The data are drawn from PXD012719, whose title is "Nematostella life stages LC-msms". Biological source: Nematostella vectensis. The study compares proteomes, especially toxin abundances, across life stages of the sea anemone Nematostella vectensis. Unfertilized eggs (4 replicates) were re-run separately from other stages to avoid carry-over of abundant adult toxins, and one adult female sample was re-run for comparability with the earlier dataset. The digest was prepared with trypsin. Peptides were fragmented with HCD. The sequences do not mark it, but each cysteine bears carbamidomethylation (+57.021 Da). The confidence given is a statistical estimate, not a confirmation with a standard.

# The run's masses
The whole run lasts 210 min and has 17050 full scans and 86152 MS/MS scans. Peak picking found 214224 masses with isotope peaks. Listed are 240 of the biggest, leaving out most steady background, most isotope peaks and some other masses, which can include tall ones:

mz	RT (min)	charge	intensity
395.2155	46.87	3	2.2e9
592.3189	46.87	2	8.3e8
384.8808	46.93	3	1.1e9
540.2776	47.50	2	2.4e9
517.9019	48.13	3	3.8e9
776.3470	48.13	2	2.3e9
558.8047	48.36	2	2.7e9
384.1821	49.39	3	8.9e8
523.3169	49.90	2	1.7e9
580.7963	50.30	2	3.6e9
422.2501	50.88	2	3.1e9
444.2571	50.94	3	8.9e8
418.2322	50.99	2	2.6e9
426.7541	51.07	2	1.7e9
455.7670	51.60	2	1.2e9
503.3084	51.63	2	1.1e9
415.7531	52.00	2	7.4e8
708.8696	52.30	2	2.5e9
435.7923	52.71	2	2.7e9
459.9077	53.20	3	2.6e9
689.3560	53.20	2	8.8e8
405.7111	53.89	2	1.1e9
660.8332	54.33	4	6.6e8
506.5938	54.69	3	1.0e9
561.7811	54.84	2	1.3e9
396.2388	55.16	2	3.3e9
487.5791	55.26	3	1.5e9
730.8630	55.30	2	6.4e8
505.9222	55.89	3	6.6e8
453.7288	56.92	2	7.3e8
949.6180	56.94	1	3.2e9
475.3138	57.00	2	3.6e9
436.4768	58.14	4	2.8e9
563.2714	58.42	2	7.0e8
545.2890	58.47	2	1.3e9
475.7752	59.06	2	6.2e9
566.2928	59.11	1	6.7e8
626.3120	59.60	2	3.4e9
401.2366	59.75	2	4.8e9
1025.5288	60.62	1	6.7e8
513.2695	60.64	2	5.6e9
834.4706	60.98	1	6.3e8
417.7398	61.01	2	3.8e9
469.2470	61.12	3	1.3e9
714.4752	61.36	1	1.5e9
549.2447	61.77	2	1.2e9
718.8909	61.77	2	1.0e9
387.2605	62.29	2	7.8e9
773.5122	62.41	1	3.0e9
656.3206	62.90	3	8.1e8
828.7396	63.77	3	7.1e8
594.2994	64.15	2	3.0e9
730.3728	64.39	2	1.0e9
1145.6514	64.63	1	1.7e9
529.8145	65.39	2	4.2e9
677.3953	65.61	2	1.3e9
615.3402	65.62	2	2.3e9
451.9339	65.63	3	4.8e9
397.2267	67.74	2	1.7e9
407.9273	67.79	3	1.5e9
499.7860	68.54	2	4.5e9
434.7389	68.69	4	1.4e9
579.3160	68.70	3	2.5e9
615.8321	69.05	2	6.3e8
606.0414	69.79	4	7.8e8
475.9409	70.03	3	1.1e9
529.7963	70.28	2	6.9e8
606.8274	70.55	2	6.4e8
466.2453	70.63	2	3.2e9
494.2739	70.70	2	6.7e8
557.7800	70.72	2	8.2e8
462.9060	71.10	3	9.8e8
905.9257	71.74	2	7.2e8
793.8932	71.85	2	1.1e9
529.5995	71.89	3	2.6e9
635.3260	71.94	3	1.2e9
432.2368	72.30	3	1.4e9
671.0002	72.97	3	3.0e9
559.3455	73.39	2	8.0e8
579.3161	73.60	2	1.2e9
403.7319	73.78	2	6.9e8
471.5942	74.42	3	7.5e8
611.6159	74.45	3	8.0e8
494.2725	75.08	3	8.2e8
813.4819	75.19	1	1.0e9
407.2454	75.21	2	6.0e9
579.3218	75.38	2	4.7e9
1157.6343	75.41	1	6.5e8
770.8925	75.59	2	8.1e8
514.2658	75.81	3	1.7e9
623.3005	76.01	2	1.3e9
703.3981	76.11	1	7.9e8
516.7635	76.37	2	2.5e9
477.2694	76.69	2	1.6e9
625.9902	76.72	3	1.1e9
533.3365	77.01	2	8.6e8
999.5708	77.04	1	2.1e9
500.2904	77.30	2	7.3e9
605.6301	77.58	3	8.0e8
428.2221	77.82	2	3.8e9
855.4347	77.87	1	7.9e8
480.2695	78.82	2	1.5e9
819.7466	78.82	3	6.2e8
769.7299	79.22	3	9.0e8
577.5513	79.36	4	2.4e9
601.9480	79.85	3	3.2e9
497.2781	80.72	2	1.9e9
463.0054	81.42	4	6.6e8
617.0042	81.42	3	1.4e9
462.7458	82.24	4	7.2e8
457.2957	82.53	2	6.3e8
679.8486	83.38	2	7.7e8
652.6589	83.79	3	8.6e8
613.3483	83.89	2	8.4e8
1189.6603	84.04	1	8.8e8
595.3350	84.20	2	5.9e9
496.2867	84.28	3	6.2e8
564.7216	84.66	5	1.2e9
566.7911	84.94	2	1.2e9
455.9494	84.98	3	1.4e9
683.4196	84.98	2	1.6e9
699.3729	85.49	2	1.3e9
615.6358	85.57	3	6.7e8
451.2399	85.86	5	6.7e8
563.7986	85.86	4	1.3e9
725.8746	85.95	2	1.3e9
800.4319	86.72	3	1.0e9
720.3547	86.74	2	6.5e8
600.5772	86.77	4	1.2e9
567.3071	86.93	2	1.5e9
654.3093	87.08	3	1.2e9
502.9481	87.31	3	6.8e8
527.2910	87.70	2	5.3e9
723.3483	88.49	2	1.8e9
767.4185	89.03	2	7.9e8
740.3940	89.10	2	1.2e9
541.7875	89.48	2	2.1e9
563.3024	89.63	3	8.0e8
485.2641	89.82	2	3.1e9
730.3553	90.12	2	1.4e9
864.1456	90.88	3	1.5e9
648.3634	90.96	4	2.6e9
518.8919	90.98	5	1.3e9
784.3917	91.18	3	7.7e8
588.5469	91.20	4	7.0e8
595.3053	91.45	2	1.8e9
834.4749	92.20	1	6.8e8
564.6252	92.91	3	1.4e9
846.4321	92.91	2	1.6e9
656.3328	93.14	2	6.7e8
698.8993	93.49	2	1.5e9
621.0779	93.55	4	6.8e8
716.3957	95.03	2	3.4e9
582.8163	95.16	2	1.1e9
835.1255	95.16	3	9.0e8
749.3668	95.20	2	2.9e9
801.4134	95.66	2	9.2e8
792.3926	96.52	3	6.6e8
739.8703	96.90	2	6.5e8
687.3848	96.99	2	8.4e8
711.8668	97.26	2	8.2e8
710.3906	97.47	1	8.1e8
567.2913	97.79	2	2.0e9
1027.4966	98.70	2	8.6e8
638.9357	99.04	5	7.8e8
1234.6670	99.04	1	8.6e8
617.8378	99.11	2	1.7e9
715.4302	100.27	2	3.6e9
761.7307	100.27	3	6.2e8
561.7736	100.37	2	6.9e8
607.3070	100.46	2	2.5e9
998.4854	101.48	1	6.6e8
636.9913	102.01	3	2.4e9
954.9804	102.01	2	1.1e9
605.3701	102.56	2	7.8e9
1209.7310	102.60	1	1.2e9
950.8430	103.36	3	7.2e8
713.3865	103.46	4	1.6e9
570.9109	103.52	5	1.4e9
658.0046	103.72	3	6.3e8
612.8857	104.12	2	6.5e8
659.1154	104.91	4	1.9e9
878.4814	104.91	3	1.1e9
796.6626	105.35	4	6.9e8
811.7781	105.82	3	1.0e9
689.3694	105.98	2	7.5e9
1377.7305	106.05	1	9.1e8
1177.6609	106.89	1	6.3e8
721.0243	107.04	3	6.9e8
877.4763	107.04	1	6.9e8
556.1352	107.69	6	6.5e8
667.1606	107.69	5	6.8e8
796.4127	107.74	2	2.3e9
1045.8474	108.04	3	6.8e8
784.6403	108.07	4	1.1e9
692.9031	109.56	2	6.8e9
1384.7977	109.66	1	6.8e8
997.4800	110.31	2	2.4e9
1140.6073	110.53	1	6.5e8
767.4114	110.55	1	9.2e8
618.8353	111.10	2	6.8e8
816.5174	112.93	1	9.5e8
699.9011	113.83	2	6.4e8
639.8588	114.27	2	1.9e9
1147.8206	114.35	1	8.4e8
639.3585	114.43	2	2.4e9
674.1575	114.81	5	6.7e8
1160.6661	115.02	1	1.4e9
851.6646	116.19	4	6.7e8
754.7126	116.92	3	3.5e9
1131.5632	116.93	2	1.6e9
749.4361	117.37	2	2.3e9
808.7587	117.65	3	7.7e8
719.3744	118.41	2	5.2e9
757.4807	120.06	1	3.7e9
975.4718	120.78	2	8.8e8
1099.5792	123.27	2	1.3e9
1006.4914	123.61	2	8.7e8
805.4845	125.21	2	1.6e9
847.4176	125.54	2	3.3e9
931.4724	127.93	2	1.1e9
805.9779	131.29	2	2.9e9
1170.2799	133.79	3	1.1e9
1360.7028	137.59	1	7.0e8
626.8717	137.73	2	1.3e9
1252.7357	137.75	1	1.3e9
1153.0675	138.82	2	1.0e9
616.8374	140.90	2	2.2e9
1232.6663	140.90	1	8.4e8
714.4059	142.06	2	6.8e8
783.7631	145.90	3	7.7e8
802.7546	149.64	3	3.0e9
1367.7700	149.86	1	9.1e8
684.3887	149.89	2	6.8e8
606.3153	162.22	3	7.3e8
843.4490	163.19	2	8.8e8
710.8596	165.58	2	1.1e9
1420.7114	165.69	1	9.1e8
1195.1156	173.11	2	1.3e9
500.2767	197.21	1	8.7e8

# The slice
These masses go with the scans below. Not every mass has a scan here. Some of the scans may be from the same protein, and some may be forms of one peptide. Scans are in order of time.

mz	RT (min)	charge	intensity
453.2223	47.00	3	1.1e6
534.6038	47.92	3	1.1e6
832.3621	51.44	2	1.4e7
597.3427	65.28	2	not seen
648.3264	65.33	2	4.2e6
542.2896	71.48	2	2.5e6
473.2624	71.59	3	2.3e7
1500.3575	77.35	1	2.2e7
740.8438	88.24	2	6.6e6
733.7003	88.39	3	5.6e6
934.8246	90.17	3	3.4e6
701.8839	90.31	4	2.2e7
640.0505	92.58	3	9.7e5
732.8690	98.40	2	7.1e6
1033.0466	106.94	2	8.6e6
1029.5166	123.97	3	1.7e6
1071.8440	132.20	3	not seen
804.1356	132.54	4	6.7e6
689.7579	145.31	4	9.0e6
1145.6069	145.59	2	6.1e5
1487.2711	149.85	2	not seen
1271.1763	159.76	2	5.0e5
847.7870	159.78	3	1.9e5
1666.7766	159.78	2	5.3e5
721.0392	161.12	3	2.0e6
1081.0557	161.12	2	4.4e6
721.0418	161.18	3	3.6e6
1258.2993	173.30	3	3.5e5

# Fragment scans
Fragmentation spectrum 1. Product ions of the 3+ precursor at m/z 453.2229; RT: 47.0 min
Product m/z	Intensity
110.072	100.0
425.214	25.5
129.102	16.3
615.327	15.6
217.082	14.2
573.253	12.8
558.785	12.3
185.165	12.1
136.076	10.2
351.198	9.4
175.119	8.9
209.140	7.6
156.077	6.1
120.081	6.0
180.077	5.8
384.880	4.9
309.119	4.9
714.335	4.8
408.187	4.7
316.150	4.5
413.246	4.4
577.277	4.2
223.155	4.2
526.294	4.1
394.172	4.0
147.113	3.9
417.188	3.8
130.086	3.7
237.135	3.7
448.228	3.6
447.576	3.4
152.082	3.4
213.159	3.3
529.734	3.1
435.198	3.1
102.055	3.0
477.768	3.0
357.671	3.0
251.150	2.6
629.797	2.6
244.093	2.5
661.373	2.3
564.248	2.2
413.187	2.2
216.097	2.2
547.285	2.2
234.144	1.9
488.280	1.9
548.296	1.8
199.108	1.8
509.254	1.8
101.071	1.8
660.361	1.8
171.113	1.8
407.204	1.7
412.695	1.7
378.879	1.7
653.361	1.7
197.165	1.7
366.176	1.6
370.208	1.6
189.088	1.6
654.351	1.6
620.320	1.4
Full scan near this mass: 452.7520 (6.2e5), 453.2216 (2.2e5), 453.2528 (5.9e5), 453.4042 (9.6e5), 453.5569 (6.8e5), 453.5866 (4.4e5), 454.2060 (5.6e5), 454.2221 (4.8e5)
Peaks accounted for: y1 at 175.119; y4 at 448.228; y5 at 577.277; y6 at 714.335; y6(2+) at 357.671; y9(2+) at 529.734; y10(2+) at 573.253; y11(2+) at 629.797; b2 at 213.159; y7-H2O(2+) at 412.695; y7-NH3(2+) at 413.187; y10-H2O(2+) at 564.248; a2 at 185.165; internal SE-CO at 189.088; internal SE at 217.082; immonium Q at 101.071; immonium E at 102.055; immonium H at 110.072
Ranking:
1) VLSSEQHEMAAR (prob. 0.99)

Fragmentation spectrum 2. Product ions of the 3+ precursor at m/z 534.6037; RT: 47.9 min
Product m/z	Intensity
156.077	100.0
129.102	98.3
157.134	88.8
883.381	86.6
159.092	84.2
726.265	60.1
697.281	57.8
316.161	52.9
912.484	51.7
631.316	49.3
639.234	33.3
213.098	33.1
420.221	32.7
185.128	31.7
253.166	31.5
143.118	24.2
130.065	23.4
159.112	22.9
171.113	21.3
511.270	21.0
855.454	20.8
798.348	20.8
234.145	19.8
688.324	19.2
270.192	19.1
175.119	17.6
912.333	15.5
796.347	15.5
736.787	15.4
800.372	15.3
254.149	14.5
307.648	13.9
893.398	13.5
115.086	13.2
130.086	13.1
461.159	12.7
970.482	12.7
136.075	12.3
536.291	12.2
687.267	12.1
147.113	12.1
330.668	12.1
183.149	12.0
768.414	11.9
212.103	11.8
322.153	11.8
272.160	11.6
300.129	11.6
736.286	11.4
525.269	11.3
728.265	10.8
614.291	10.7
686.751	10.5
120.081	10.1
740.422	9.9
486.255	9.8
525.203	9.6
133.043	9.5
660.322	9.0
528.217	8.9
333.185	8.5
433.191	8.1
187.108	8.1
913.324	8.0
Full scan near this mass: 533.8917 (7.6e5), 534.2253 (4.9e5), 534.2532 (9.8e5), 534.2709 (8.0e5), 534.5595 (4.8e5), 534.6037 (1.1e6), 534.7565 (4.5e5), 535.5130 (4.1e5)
Peaks accounted for: -
Ranking: unidentified

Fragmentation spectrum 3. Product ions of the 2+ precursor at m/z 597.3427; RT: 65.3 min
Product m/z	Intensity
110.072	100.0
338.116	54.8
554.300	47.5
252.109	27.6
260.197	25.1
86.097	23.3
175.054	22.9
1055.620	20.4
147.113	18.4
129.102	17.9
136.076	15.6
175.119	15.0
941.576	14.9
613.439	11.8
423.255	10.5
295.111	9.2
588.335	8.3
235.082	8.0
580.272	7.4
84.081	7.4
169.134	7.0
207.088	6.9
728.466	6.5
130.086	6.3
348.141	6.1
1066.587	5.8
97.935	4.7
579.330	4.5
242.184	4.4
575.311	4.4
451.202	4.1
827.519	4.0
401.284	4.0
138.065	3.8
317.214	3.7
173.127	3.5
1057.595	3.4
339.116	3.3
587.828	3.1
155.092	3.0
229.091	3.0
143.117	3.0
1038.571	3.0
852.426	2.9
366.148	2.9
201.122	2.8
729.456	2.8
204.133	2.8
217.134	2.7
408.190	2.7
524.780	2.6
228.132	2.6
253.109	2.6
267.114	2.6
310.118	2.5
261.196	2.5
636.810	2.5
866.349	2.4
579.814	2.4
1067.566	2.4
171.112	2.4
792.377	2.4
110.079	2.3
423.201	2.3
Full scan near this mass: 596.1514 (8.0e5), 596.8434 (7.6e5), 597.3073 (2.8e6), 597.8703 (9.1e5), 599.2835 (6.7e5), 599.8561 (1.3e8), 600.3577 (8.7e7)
Peaks accounted for: y1 at 175.119; y3 at 401.284; y5 at 613.439; y6 at 728.466; y8 at 941.576; y9 at 1055.620; b2 at 252.109; b3 at 366.148; b2-NH3 at 235.082; b3-H2O at 348.141; precursor-NH3(2+) at 588.335; internal NN at 229.091; immonium L/I at 86.097; immonium H at 110.072
Ranking:
1) HNNVDLVIIR at M+1 (prob. 0.99)

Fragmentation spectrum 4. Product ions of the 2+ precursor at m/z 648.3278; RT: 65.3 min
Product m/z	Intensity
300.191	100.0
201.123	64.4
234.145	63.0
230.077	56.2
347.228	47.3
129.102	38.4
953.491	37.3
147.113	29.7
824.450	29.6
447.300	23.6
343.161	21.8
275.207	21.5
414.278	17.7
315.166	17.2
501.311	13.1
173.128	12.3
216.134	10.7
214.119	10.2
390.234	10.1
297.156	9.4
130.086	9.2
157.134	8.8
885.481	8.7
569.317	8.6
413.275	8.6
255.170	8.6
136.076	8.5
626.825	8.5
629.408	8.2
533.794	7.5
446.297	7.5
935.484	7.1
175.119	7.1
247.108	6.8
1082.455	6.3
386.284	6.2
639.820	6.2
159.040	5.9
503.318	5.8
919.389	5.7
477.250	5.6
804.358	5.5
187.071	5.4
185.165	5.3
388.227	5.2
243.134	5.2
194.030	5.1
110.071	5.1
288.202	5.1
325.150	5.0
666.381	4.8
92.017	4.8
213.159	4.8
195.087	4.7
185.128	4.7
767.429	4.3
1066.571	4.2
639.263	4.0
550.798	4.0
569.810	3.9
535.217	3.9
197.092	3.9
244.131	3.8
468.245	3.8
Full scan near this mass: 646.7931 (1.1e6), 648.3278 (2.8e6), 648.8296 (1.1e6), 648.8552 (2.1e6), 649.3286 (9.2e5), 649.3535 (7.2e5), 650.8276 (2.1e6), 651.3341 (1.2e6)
Peaks accounted for: y1 at 147.113; y9 at 953.491; y9(2+) at 477.250; y10 at 1066.571; y10(2+) at 533.794; b3 at 230.077; b4 at 343.161; y1-H2O at 129.102; y1-NH3 at 130.086; y9-H2O at 935.484; y9-H2O(2+) at 468.245; b4-H2O at 325.150; a4 at 315.166; precursor-NH3(2+) at 639.820
Ranking:
1) GGDLFDAISSSVK (prob. 0.45)
2) anything else (prob. 0.55)

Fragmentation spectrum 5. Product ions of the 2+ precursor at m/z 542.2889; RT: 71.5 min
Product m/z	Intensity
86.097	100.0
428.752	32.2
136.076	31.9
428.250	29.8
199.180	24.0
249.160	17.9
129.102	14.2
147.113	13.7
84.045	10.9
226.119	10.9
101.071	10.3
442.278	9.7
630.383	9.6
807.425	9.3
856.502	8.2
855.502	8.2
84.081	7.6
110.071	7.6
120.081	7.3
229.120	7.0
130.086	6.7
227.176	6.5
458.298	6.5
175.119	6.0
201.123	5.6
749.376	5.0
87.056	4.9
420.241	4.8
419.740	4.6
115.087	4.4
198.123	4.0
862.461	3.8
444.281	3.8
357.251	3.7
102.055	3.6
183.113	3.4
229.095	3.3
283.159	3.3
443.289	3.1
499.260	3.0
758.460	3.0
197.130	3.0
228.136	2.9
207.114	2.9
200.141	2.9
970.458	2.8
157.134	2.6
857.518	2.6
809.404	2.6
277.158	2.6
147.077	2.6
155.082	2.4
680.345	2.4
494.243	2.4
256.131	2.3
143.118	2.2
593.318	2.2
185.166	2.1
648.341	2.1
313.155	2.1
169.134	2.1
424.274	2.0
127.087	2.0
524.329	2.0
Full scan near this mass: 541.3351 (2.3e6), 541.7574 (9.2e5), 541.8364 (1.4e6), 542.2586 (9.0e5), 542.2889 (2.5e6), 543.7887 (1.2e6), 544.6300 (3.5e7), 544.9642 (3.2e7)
Peaks accounted for: y1 at 147.113; y4 at 458.298; y7 at 807.425; b2 at 277.158; y1-H2O at 129.102; y1-NH3 at 130.086; a2 at 249.160; immonium E-H2O at 84.045; immonium K-NH3 at 84.081; immonium L/I at 86.097; immonium E at 102.055; immonium Y at 136.076
Ranking:
1) YLGYEPTLK (prob. 0.90)

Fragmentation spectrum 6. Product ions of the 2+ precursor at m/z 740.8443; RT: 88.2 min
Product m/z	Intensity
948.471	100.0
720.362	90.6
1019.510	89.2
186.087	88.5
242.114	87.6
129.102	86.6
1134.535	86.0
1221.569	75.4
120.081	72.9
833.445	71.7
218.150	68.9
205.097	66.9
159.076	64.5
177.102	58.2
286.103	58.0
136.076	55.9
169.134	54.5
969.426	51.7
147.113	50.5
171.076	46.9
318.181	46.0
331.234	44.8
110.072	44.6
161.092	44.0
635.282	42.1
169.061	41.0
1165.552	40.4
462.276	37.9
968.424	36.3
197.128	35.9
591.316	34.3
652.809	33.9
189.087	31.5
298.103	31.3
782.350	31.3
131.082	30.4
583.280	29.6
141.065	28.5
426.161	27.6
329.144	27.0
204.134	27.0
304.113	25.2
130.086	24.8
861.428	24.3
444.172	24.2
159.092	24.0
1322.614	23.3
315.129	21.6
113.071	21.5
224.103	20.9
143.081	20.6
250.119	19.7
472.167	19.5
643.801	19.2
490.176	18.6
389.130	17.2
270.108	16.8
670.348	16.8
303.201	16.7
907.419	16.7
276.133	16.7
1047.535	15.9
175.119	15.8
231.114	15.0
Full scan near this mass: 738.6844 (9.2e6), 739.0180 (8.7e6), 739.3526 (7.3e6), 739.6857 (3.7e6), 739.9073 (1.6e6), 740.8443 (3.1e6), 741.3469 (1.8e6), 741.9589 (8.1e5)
Peaks accounted for: y1 at 147.113; y2 at 218.150; y3 at 331.234; y4 at 462.276; y5 at 591.316; y6 at 720.362; y7 at 833.445; y8 at 948.471; y9 at 1019.510; y10 at 1134.535; y11 at 1221.569; y12 at 1322.614; b2 at 159.076; y1-H2O at 129.102; y1-NH3 at 130.086; y12-H2O(2+) at 652.809; b2-H2O at 141.065; b3-H2O at 242.114; b4-H2O at 329.144; b5-H2O at 444.172; a2 at 131.082; internal ST-CO at 161.092; internal ST-H2O at 171.076; internal ST at 189.087; internal TSD-H2O at 286.103; internal TSD at 304.113; internal SDAD at 389.130
Ranking:
1) ASTSDADIEEMLAK (prob. 0.99)

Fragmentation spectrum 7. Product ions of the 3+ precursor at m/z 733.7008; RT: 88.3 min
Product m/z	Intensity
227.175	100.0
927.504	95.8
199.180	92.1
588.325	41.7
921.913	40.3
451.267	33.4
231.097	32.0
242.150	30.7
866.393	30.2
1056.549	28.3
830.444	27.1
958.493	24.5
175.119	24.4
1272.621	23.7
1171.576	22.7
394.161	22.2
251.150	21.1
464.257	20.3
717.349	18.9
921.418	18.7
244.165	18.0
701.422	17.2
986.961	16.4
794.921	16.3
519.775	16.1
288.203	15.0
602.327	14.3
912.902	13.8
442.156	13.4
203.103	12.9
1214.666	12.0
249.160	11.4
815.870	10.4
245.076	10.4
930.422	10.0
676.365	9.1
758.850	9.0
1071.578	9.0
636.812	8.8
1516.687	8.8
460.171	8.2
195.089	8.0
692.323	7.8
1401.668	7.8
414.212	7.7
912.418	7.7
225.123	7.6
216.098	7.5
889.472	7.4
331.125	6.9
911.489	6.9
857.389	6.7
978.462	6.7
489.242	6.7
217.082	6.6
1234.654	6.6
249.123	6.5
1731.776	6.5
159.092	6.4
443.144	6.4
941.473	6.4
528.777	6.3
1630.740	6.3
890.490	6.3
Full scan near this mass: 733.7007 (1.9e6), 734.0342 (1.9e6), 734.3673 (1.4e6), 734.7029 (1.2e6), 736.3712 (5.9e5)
Peaks accounted for: y1 at 175.119; y2 at 288.203; y3 at 451.267; y4 at 588.325; y6 at 830.444; y7 at 927.504; y7(2+) at 464.257; y8 at 1056.549; y8(2+) at 528.777; y9 at 1171.576; y10(2+) at 636.812; y11 at 1401.668; y12 at 1516.687; y12(2+) at 758.850; y13 at 1630.740; y13(2+) at 815.870; y14 at 1731.776; y14(2+) at 866.393; y15(2+) at 930.422; y16(2+) at 986.961; b2 at 227.175; y8-H2O(2+) at 519.775; y11-H2O(2+) at 692.323; y14-H2O(2+) at 857.389; y15-H2O(2+) at 921.418; y15-NH3(2+) at 921.913; y16-NH3(2+) at 978.462; a2 at 199.180; internal ET-CO at 203.103; internal TN at 216.098; internal TD at 217.082; internal ET at 231.097; internal IQ at 242.150; internal DE at 245.076; internal LH at 251.150; internal TND at 331.125; internal LHY at 414.212
Ranking:
1) ILIQTNDETDEPELHYLR (prob. 0.99)

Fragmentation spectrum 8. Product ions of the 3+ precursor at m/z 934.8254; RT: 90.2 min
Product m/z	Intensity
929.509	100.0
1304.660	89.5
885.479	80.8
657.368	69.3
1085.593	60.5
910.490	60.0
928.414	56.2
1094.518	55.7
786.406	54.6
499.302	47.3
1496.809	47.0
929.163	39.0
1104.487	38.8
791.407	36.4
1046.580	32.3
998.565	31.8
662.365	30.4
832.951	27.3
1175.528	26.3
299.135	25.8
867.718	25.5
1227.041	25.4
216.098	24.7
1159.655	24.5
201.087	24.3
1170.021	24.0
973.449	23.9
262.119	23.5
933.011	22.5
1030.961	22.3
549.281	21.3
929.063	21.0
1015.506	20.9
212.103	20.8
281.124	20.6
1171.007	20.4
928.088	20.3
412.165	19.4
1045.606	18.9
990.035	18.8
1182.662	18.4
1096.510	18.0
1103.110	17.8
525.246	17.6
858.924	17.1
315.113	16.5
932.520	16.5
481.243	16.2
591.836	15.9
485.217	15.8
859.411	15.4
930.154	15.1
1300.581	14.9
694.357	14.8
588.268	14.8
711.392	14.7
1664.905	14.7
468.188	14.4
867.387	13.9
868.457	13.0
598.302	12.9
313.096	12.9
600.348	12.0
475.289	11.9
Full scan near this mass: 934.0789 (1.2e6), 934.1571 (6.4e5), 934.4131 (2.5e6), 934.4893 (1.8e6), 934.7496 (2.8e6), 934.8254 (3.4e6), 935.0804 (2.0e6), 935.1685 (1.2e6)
Peaks accounted for: y4 at 499.302; y5 at 600.348; y6 at 657.368; y7 at 786.406; y8 at 885.479; y9 at 998.565; y10 at 1085.593; y14 at 1496.809; b2 at 216.098; b10 at 1094.518; b12 at 1304.660; y8-NH3 at 868.457; internal PNS-H2O at 281.124; internal PNS at 299.135
Ranking:
1) SQLVSAHQDQPLPNSLSIVEGTPQVR at M+2 (prob. 0.90)

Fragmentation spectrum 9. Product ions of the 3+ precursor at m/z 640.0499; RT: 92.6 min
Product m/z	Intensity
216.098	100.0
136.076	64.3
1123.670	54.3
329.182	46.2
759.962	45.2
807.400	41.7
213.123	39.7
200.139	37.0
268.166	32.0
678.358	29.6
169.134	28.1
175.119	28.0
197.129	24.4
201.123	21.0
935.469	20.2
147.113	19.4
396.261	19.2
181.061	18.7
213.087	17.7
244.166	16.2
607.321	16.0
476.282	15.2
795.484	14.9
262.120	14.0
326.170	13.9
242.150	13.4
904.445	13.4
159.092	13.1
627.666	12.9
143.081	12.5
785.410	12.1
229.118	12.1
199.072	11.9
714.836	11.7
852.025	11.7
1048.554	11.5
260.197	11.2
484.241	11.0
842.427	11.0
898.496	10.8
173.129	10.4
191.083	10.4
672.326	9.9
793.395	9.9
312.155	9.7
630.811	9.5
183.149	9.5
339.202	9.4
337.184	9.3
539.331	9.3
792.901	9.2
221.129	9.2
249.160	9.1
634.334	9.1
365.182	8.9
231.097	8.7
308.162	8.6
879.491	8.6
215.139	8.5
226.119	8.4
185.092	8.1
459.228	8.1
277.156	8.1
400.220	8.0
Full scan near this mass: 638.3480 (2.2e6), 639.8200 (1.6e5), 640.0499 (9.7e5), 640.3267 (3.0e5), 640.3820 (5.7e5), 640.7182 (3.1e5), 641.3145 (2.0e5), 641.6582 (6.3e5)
Peaks accounted for: y1 at 147.113; y2 at 260.197; y11 at 1123.670; y15(2+) at 759.962; y17(2+) at 852.025; b2 at 216.098; b3 at 329.182; b4 at 400.220; b2-NH3 at 199.072; b3-NH3 at 312.155; internal APV at 268.166; internal LDP at 326.170; internal APVA at 339.202; internal PVAK at 396.261; internal PTGLD at 484.241
Ranking:
1) SQLAPVAKPTGLDPVAILK (prob. 0.90)

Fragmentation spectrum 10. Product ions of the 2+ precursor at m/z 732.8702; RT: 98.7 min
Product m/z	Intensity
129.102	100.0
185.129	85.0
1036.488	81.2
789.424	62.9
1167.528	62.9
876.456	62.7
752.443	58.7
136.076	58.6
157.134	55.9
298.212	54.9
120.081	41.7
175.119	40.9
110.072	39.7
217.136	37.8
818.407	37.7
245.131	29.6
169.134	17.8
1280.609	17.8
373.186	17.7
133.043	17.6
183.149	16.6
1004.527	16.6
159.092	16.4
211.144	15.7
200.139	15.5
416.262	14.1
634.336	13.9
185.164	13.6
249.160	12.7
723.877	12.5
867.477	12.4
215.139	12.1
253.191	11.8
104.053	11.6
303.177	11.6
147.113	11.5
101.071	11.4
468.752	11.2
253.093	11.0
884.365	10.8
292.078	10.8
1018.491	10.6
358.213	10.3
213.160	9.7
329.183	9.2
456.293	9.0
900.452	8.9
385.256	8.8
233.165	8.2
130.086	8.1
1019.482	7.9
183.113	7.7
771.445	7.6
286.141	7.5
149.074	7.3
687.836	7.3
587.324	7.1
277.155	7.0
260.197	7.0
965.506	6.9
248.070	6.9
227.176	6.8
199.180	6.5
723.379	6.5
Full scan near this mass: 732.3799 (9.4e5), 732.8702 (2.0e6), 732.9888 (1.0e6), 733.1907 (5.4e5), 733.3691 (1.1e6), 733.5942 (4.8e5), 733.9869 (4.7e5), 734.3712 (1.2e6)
Peaks accounted for: y1 at 175.119; y2 at 303.177; y3 at 416.262; y6 at 789.424; y7 at 876.456; y8 at 1036.488; y9 at 1167.528; y10 at 1280.609; b2 at 185.129; b3 at 298.212; a2 at 157.134; internal II-CO at 199.180; internal IM-CO at 217.136; internal II at 227.176; internal IM at 245.131; internal CS at 248.070; internal MC at 292.078; internal IIM at 358.213; immonium Q at 101.071; immonium M at 104.053; immonium F at 120.081; immonium C(cam) at 133.043
Ranking:
1) AIIMCSPFEIQR (prob. 0.99)

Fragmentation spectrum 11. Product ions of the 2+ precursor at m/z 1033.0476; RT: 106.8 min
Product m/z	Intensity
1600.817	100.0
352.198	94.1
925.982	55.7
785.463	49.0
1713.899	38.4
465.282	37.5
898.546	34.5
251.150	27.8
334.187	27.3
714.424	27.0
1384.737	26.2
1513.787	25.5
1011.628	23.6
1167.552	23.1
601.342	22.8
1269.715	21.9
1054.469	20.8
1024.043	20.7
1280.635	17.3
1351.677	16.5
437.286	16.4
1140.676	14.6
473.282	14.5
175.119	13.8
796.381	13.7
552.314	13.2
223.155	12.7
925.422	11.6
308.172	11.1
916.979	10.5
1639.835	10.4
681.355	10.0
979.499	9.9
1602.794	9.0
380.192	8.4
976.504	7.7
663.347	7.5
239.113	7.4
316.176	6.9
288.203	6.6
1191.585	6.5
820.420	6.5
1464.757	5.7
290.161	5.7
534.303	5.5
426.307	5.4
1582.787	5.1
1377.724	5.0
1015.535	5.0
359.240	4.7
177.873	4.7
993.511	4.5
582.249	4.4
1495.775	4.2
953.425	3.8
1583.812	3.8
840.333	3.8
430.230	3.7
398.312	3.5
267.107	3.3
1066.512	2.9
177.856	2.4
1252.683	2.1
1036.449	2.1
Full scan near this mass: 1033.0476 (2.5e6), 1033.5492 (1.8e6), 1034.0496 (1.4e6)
Peaks accounted for: y1 at 175.119; y2 at 288.203; y3 at 359.240; y4 at 473.282; y5 at 601.342; y6 at 714.424; y7 at 785.463; y8 at 898.546; y9 at 1011.628; y10 at 1140.676; y11 at 1269.715; y12 at 1384.737; y13 at 1513.787; y14 at 1600.817; y15 at 1713.899; y16(2+) at 925.982; y17(2+) at 976.504; b3 at 352.198; b4 at 465.282; b5 at 552.314; b6 at 681.355; b7 at 796.381; b8 at 925.422; b9 at 1054.469; b10 at 1167.552; b11 at 1280.635; b12 at 1351.677; b13 at 1464.757; y11-NH3 at 1252.683; y13-H2O at 1495.775; y16-H2O(2+) at 916.979; b3-H2O at 334.187; b5-H2O at 534.303; b6-H2O at 663.347; b9-H2O at 1036.449; a4 at 437.286; precursor-H2O(2+) at 1024.043; internal HL-CO at 223.155; internal TH at 239.113; internal HL at 251.150
Ranking:
1) LTHLSEDEELLALQNALR (prob. 0.99)

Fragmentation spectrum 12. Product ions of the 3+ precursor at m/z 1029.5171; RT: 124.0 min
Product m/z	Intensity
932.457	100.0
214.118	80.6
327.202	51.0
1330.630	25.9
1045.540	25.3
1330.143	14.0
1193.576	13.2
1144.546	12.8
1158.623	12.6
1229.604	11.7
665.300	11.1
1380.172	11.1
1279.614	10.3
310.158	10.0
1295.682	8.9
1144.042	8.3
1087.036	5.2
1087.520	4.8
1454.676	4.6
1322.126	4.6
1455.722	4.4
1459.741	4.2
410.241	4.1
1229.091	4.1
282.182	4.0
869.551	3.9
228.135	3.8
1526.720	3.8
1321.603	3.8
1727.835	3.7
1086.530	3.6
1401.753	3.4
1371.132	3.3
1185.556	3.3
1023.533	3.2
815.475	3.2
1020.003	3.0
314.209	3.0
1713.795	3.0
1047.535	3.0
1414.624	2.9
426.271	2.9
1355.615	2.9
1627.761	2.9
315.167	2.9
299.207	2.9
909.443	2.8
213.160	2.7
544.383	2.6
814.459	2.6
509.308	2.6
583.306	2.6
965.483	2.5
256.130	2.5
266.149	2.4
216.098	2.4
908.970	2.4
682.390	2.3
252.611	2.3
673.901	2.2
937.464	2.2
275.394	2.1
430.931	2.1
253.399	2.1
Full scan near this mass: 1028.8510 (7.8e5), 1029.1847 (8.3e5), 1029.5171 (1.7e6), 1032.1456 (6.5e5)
Peaks accounted for: y6 at 665.300; y9 at 932.457; y10 at 1045.540; y11 at 1158.623; y12 at 1295.682; y19(2+) at 1086.530; y20(2+) at 1144.042; y21(2+) at 1193.576; y22(2+) at 1229.091; y23(2+) at 1279.614; y24(2+) at 1330.143; b2 at 214.118; b3 at 327.202; b4 at 426.271; b27(2+) at 1455.722; b5-H2O at 509.308; a3 at 299.207; internal IV at 213.160; internal NI at 228.135; internal IVT at 314.209; y19(2+) isotope at 1087.036; y20(2+) isotope at 1144.546
Ranking:
1) VNIVTTAVDNELNDQYHIIPGIGNFGDR at M+2 (prob. 0.99)

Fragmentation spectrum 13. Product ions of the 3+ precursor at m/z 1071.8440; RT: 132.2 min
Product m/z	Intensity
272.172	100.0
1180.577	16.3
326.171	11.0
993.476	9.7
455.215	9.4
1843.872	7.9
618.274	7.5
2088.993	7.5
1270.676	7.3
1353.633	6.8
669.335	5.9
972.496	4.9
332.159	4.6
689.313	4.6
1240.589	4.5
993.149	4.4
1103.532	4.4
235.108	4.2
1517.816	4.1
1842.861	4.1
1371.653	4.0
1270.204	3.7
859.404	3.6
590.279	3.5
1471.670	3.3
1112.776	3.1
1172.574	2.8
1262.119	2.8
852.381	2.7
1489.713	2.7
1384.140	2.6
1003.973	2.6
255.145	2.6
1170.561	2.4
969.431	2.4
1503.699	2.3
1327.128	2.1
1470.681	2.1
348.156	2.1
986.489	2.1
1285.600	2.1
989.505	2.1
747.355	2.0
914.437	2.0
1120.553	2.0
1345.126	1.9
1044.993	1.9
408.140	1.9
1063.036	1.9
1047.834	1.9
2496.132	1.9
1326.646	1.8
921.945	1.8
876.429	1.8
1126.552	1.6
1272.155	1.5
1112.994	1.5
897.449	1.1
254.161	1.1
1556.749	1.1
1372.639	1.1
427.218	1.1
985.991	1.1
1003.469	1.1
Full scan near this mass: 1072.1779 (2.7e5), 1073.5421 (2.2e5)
Peaks accounted for: y2 at 272.172; y7 at 859.404; y8 at 972.496; y9 at 1103.532; y10 at 1240.589; y11 at 1371.653; y21(2+) at 1180.577; y22(2+) at 1262.119; y23(2+) at 1326.646; y24(2+) at 1384.140; y26(3+) at 993.149; b2 at 235.108; b3 at 332.159; b6 at 689.313; b7 at 852.381; b26(2+) at 1470.681; y2-H2O at 254.161; y2-NH3 at 255.145; y11-H2O at 1353.633; internal PID at 326.171; internal DEY at 408.140; internal PIDE at 455.215; internal PIDEY at 618.274; y26(3+) isotope at 993.476
Ranking:
1) AYPIDEYPAQTHQAAAIMHMIMNNLDPR at M+2 (prob. 0.90)

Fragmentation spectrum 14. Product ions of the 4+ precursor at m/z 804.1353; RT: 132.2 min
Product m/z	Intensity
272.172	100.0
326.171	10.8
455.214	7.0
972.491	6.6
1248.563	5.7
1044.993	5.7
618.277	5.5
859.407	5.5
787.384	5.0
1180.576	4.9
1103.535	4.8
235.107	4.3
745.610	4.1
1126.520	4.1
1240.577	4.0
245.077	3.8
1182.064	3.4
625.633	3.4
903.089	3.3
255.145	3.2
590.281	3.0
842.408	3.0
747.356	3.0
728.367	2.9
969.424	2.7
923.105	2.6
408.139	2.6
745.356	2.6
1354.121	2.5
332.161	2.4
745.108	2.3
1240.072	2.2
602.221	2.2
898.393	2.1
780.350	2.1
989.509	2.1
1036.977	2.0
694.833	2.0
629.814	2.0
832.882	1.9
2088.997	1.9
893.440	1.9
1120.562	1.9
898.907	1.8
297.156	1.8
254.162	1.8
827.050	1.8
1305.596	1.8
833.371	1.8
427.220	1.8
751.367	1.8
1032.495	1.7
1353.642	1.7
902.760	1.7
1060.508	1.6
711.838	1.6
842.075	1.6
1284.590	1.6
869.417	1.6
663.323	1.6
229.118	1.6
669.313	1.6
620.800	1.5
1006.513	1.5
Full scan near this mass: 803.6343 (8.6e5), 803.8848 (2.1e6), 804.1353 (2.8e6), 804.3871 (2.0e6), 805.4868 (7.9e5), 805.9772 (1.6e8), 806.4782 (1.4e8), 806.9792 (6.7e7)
Peaks accounted for: y2 at 272.172; y6 at 728.367; y7 at 859.407; y8 at 972.491; y9 at 1103.535; y10(2+) at 620.800; y18(2+) at 1032.495; y21(2+) at 1180.576; y21(3+) at 787.384; y24(3+) at 923.105; y26(4+) at 745.108; b2 at 235.107; b3 at 332.161; y2-H2O at 254.162; y2-NH3 at 255.145; internal ID at 229.118; internal DE at 245.077; internal PAQ at 297.156; internal PID at 326.171; internal DEY at 408.139; internal PIDE at 455.214; internal PIDEY at 618.277; internal PAQTHQ at 663.323; y26(4+) isotope at 745.356; y26(4+) 2nd isotope at 745.610
Ranking:
1) AYPIDEYPAQTHQAAAIMHMIMNNLDPR at M+2 (prob. 0.90)

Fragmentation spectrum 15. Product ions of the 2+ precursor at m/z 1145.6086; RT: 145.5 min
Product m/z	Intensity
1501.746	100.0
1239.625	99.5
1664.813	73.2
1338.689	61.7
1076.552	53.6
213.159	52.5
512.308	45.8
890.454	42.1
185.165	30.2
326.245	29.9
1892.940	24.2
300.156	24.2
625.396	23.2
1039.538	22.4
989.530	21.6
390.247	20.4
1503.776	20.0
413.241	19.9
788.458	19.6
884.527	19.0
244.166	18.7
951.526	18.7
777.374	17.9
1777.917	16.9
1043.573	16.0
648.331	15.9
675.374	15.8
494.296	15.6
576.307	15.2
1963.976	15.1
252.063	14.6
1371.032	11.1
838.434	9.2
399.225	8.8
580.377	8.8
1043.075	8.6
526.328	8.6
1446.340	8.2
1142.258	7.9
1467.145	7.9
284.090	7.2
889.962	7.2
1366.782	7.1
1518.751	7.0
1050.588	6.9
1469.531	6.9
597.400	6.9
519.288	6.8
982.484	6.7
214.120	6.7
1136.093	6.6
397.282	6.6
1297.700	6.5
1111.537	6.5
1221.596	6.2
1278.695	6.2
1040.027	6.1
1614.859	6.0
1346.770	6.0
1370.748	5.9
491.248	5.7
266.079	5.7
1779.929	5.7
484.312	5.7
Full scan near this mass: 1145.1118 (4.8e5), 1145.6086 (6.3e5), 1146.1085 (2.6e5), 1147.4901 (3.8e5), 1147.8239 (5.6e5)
Peaks accounted for: y3 at 390.247; y4 at 519.288; y5 at 648.331; y6 at 777.374; y7 at 890.454; y8 at 989.530; y9 at 1076.552; y10 at 1239.625; y11 at 1338.689; y12 at 1501.746; y13 at 1664.813; y14 at 1777.917; y15 at 1892.940; y16 at 1963.976; y16(2+) at 982.484; b2 at 213.159; b3 at 326.245; b4 at 397.282; b5 at 512.308; b6 at 625.396; b7 at 788.458; b8 at 951.526; b9 at 1050.588; y10-H2O at 1221.596; b5-H2O at 494.296; a2 at 185.165; a5 at 484.312; a6 at 597.400; precursor-H2O(2+) at 1136.093; internal LAD at 300.156; internal LLAD at 413.241
Ranking:
1) VLLADLYYVYSVLEEESRK at M+1 (prob. 0.99)

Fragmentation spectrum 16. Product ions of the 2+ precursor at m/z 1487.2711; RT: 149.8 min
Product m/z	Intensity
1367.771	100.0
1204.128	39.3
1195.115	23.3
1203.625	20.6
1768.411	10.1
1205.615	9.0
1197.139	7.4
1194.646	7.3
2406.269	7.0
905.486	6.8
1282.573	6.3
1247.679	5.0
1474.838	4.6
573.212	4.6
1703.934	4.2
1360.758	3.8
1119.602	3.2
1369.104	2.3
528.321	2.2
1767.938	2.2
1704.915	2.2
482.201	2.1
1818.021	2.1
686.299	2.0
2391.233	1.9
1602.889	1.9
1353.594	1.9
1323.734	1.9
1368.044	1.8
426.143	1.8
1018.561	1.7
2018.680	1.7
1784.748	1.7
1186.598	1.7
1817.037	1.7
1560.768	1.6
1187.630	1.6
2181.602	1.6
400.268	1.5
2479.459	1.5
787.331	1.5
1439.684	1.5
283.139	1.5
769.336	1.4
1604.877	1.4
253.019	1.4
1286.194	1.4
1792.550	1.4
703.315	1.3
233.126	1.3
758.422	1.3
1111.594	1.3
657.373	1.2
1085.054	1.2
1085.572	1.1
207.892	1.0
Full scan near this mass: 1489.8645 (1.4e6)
Peaks accounted for: -
Ranking: no reliable match

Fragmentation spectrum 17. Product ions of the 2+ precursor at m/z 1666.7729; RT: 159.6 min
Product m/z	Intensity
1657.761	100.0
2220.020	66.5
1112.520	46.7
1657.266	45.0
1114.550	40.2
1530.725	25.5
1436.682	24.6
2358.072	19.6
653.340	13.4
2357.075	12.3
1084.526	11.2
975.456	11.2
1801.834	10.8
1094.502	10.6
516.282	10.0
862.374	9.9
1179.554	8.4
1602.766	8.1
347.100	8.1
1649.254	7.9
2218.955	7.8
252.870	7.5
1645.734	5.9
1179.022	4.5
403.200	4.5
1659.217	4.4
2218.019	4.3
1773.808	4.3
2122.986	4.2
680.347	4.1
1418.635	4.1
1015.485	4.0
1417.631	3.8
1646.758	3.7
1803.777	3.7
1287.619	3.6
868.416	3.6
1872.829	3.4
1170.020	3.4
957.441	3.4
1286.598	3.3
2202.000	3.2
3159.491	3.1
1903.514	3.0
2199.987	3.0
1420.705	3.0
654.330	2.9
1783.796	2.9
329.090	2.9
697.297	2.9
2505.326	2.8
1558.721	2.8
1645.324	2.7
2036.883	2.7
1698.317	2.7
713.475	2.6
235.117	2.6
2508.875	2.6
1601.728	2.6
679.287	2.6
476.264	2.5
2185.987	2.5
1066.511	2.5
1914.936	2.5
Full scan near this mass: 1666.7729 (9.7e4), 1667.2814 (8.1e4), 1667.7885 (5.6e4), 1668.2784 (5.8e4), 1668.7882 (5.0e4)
Peaks accounted for: y4 at 476.264; y6 at 680.347; y8 at 868.416; y9 at 1015.485; y10 at 1114.550; y12 at 1286.598; y13 at 1417.631; y14 at 1530.725; y15 at 1645.734; y16 at 1773.808; y19 at 2122.986; y20 at 2220.020; y21 at 2357.075; y26(2+) at 1436.682; y29(2+) at 1601.728; b3 at 347.100; b8 at 862.374; b9 at 975.456; b10 at 1112.520; b14 at 1558.721; b16 at 1801.834; b17 at 1914.936; b20 at 2218.019; y20-H2O at 2202.000; y21-H2O(2+) at 1170.020; b3-H2O at 329.090; b7-H2O at 697.297; b9-H2O at 957.441; b10-H2O at 1094.502; b16-H2O at 1783.796; b20-H2O at 2199.987; a10 at 1084.526; precursor-H2O(2+) at 1657.266; precursor-NH3(2+) at 1657.761; internal HP at 235.117; internal PGTF at 403.200; internal PGTFI at 516.282; internal PGTFIH at 653.340; y13 isotope at 1418.635; y21 isotope at 2358.072
Ranking:
1) EGCLPGTFIHPSYVQDIMGDVFGMGFGPFR at M+1 (prob. 0.99)

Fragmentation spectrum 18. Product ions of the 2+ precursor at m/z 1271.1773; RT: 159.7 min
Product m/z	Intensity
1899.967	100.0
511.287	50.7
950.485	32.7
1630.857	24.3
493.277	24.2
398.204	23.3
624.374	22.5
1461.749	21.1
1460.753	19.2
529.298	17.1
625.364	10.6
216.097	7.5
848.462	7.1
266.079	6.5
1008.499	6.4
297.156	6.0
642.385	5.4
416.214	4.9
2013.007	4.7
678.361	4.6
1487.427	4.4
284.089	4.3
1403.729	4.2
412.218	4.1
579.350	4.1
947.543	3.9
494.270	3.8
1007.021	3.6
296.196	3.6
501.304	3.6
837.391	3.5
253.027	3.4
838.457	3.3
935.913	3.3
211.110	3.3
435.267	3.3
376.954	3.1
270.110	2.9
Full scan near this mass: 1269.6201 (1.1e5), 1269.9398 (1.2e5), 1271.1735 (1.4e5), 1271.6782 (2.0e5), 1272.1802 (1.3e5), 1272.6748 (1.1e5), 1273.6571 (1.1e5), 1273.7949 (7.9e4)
Peaks accounted for: y3 at 435.267; y5 at 678.361; y7 at 848.462; y8 at 947.543; y12 at 1403.729; y13 at 1460.753; y15 at 1630.857; y18 at 1899.967; y18(2+) at 950.485; y19(2+) at 1007.021; b2 at 216.097; b4 at 416.214; b5 at 529.298; b6 at 642.385; b3-H2O at 297.156; b4-H2O at 398.204; b5-H2O at 511.287; b6-H2O at 624.374; b6-NH3 at 625.364; a5 at 501.304; internal PGD at 270.110; y13 isotope at 1461.749
Ranking:
1) NTVTLIPGDGIGPEMVVAVQDIFR (prob. 0.90)

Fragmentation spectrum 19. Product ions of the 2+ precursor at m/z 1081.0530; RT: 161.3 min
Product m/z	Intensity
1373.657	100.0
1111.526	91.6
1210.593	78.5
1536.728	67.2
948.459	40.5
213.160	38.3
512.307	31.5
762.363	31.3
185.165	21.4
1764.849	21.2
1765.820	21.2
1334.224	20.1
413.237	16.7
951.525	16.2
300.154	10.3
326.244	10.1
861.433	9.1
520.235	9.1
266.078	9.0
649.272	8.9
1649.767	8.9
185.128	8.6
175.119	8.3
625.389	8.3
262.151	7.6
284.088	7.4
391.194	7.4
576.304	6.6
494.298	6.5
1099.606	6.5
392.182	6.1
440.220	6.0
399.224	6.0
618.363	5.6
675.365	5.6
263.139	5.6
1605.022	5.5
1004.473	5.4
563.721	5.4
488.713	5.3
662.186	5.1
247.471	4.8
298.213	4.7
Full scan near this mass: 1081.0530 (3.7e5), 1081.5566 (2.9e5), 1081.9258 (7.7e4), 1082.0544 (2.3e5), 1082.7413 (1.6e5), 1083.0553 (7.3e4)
Peaks accounted for: y1 at 175.119; y2 at 262.151; y3 at 391.194; y4 at 520.235; y5 at 649.272; y6 at 762.363; y7 at 861.433; y8 at 948.459; y9 at 1111.526; y10 at 1210.593; y11 at 1373.657; y12 at 1536.728; y14 at 1764.849; b2 at 213.160; b3 at 326.244; b5 at 512.307; b6 at 625.389; b8 at 951.525; b5-H2O at 494.298; a2 at 185.165; internal LA at 185.128; internal YV at 263.139; internal LLA at 298.213; internal LAD at 300.154; internal DLY at 392.182; internal LLAD at 413.237; internal LYY at 440.220
Ranking:
1) VLLADLYYVYSVLEEESR (prob. 0.99)

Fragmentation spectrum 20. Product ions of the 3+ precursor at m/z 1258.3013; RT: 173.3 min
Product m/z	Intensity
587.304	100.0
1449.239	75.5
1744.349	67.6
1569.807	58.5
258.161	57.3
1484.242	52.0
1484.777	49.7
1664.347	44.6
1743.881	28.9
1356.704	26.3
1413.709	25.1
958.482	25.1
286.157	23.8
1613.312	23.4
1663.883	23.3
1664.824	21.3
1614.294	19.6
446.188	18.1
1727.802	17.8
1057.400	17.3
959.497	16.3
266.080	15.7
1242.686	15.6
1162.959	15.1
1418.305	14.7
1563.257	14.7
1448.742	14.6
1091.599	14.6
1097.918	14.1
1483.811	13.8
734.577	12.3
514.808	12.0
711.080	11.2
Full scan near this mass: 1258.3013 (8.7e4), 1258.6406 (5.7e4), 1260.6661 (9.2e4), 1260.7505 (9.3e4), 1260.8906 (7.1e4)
Peaks accounted for: y5 at 587.304; y9 at 958.482; y14 at 1483.811; y27(2+) at 1448.742; y28(2+) at 1484.242; b2 at 286.157; b3 at 446.188; a2 at 258.161; y27(2+) isotope at 1449.239
Ranking:
1) WVCTSGLAADLEATDEIAREVLEGIISQGVPDEVK at M+2 (prob. 0.55)
2) anything else (prob. 0.45)

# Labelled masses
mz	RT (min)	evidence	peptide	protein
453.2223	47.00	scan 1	VLSSEQHEMAAR	uridine/cytidine kinase (A7S545)
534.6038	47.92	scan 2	unknown	-
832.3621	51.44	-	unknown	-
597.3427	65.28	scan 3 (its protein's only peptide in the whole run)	HNNVDLVIIR at M+1	Isocitrate dehydrogenase [NAD] subunit, mitochondrial (A7SJV9) (rests on one peptide)
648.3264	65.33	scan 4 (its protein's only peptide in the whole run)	GGDLFDAISSSVK (only a guess)	non-specific serine/threonine protein kinase (A7S1C2), if the peptide is right (rests on one peptide)
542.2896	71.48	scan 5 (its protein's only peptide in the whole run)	YLGYEPTLK	NADP-dependent oxidoreductase domain-containing protein (A7RUA2) (rests on one peptide)
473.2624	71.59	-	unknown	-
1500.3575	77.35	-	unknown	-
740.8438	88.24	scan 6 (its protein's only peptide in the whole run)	ASTSDADIEEMLAK	Uncharacterized protein (A7S2L3) (rests on one peptide)
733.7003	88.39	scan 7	ILIQTNDETDEPELHYLR	uridine/cytidine kinase (A7S545)
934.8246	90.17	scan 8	SQLVSAHQDQPLPNSLSIVEGTPQVR at M+2	uridine/cytidine kinase (A7S545)
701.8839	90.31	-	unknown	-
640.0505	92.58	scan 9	SQLAPVAKPTGLDPVAILK	Uncharacterized protein (A7RK66)
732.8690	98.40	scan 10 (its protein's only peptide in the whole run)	AIIMCSPFEIQR	V-SNARE coiled-coil homology domain-containing protein (A7T154) (rests on one peptide)
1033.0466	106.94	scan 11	LTHLSEDEELLALQNALR	Urocanate hydratase (A7RNH9)
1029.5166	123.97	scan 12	VNIVTTAVDNELNDQYHIIPGIGNFGDR at M+2	uridine/cytidine kinase (A7S545)
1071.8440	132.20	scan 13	AYPIDEYPAQTHQAAAIMHMIMNNLDPR at M+2	Urocanate hydratase (A7RNH9)
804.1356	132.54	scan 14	AYPIDEYPAQTHQAAAIMHMIMNNLDPR at M+2	Urocanate hydratase (A7RNH9)
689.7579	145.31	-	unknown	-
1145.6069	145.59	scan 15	VLLADLYYVYSVLEEESRK at M+1	heme oxygenase (biliverdin-producing) (A7SFB7)
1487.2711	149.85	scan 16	unknown	-
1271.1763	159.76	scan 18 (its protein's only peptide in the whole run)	NTVTLIPGDGIGPEMVVAVQDIFR	Isocitrate dehydrogenase [NAD] subunit, mitochondrial (A7SJV9) (rests on one peptide)
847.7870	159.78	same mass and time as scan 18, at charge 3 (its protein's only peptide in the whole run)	NTVTLIPGDGIGPEMVVAVQDIFR	Isocitrate dehydrogenase [NAD] subunit, mitochondrial (A7SJV9) (rests on one peptide)
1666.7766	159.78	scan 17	EGCLPGTFIHPSYVQDIMGDVFGMGFGPFR at M+1	Urocanate hydratase (A7RNH9)
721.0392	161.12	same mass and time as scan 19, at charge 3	VLLADLYYVYSVLEEESR	heme oxygenase (biliverdin-producing) (A7SFB7)
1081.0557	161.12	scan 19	VLLADLYYVYSVLEEESR	heme oxygenase (biliverdin-producing) (A7SFB7)
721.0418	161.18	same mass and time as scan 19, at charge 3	VLLADLYYVYSVLEEESR	heme oxygenase (biliverdin-producing) (A7SFB7)
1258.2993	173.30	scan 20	WVCTSGLAADLEATDEIAREVLEGIISQGVPDEVK at M+2 (uncertain)	Urocanate hydratase (A7RNH9), if the peptide is right

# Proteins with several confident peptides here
- Scans 1, 7, 8 and 12: 4 peptides of uridine/cytidine kinase (NEMVEDRAFT_v1g206949, A7S545). These scans cover residues 133-144, 334-359, 447-464 and 526-553 of its 564 residues.
- Scans 3 and 18: 2 peptides of Isocitrate dehydrogenase [NAD] subunit, mitochondrial (NEMVEDRAFT_v1g245762, A7SJV9). These scans cover residues 51-74 and 160-169 of its 394 residues.
- Scans 11, 13, 14 and 17: 3 peptides of Urocanate hydratase (NEMVEDRAFT_v1g239590, A7RNH9). These scans cover residues 33-50, 87-114 and 421-450 of its 676 residues. Scan 20 may belong here too.
- Scans 15 and 19: 2 peptides of heme oxygenase (biliverdin-producing) (NEMVEDRAFT_v1g25425, A7SFB7). These scans cover residues 37-55 of its 206 residues.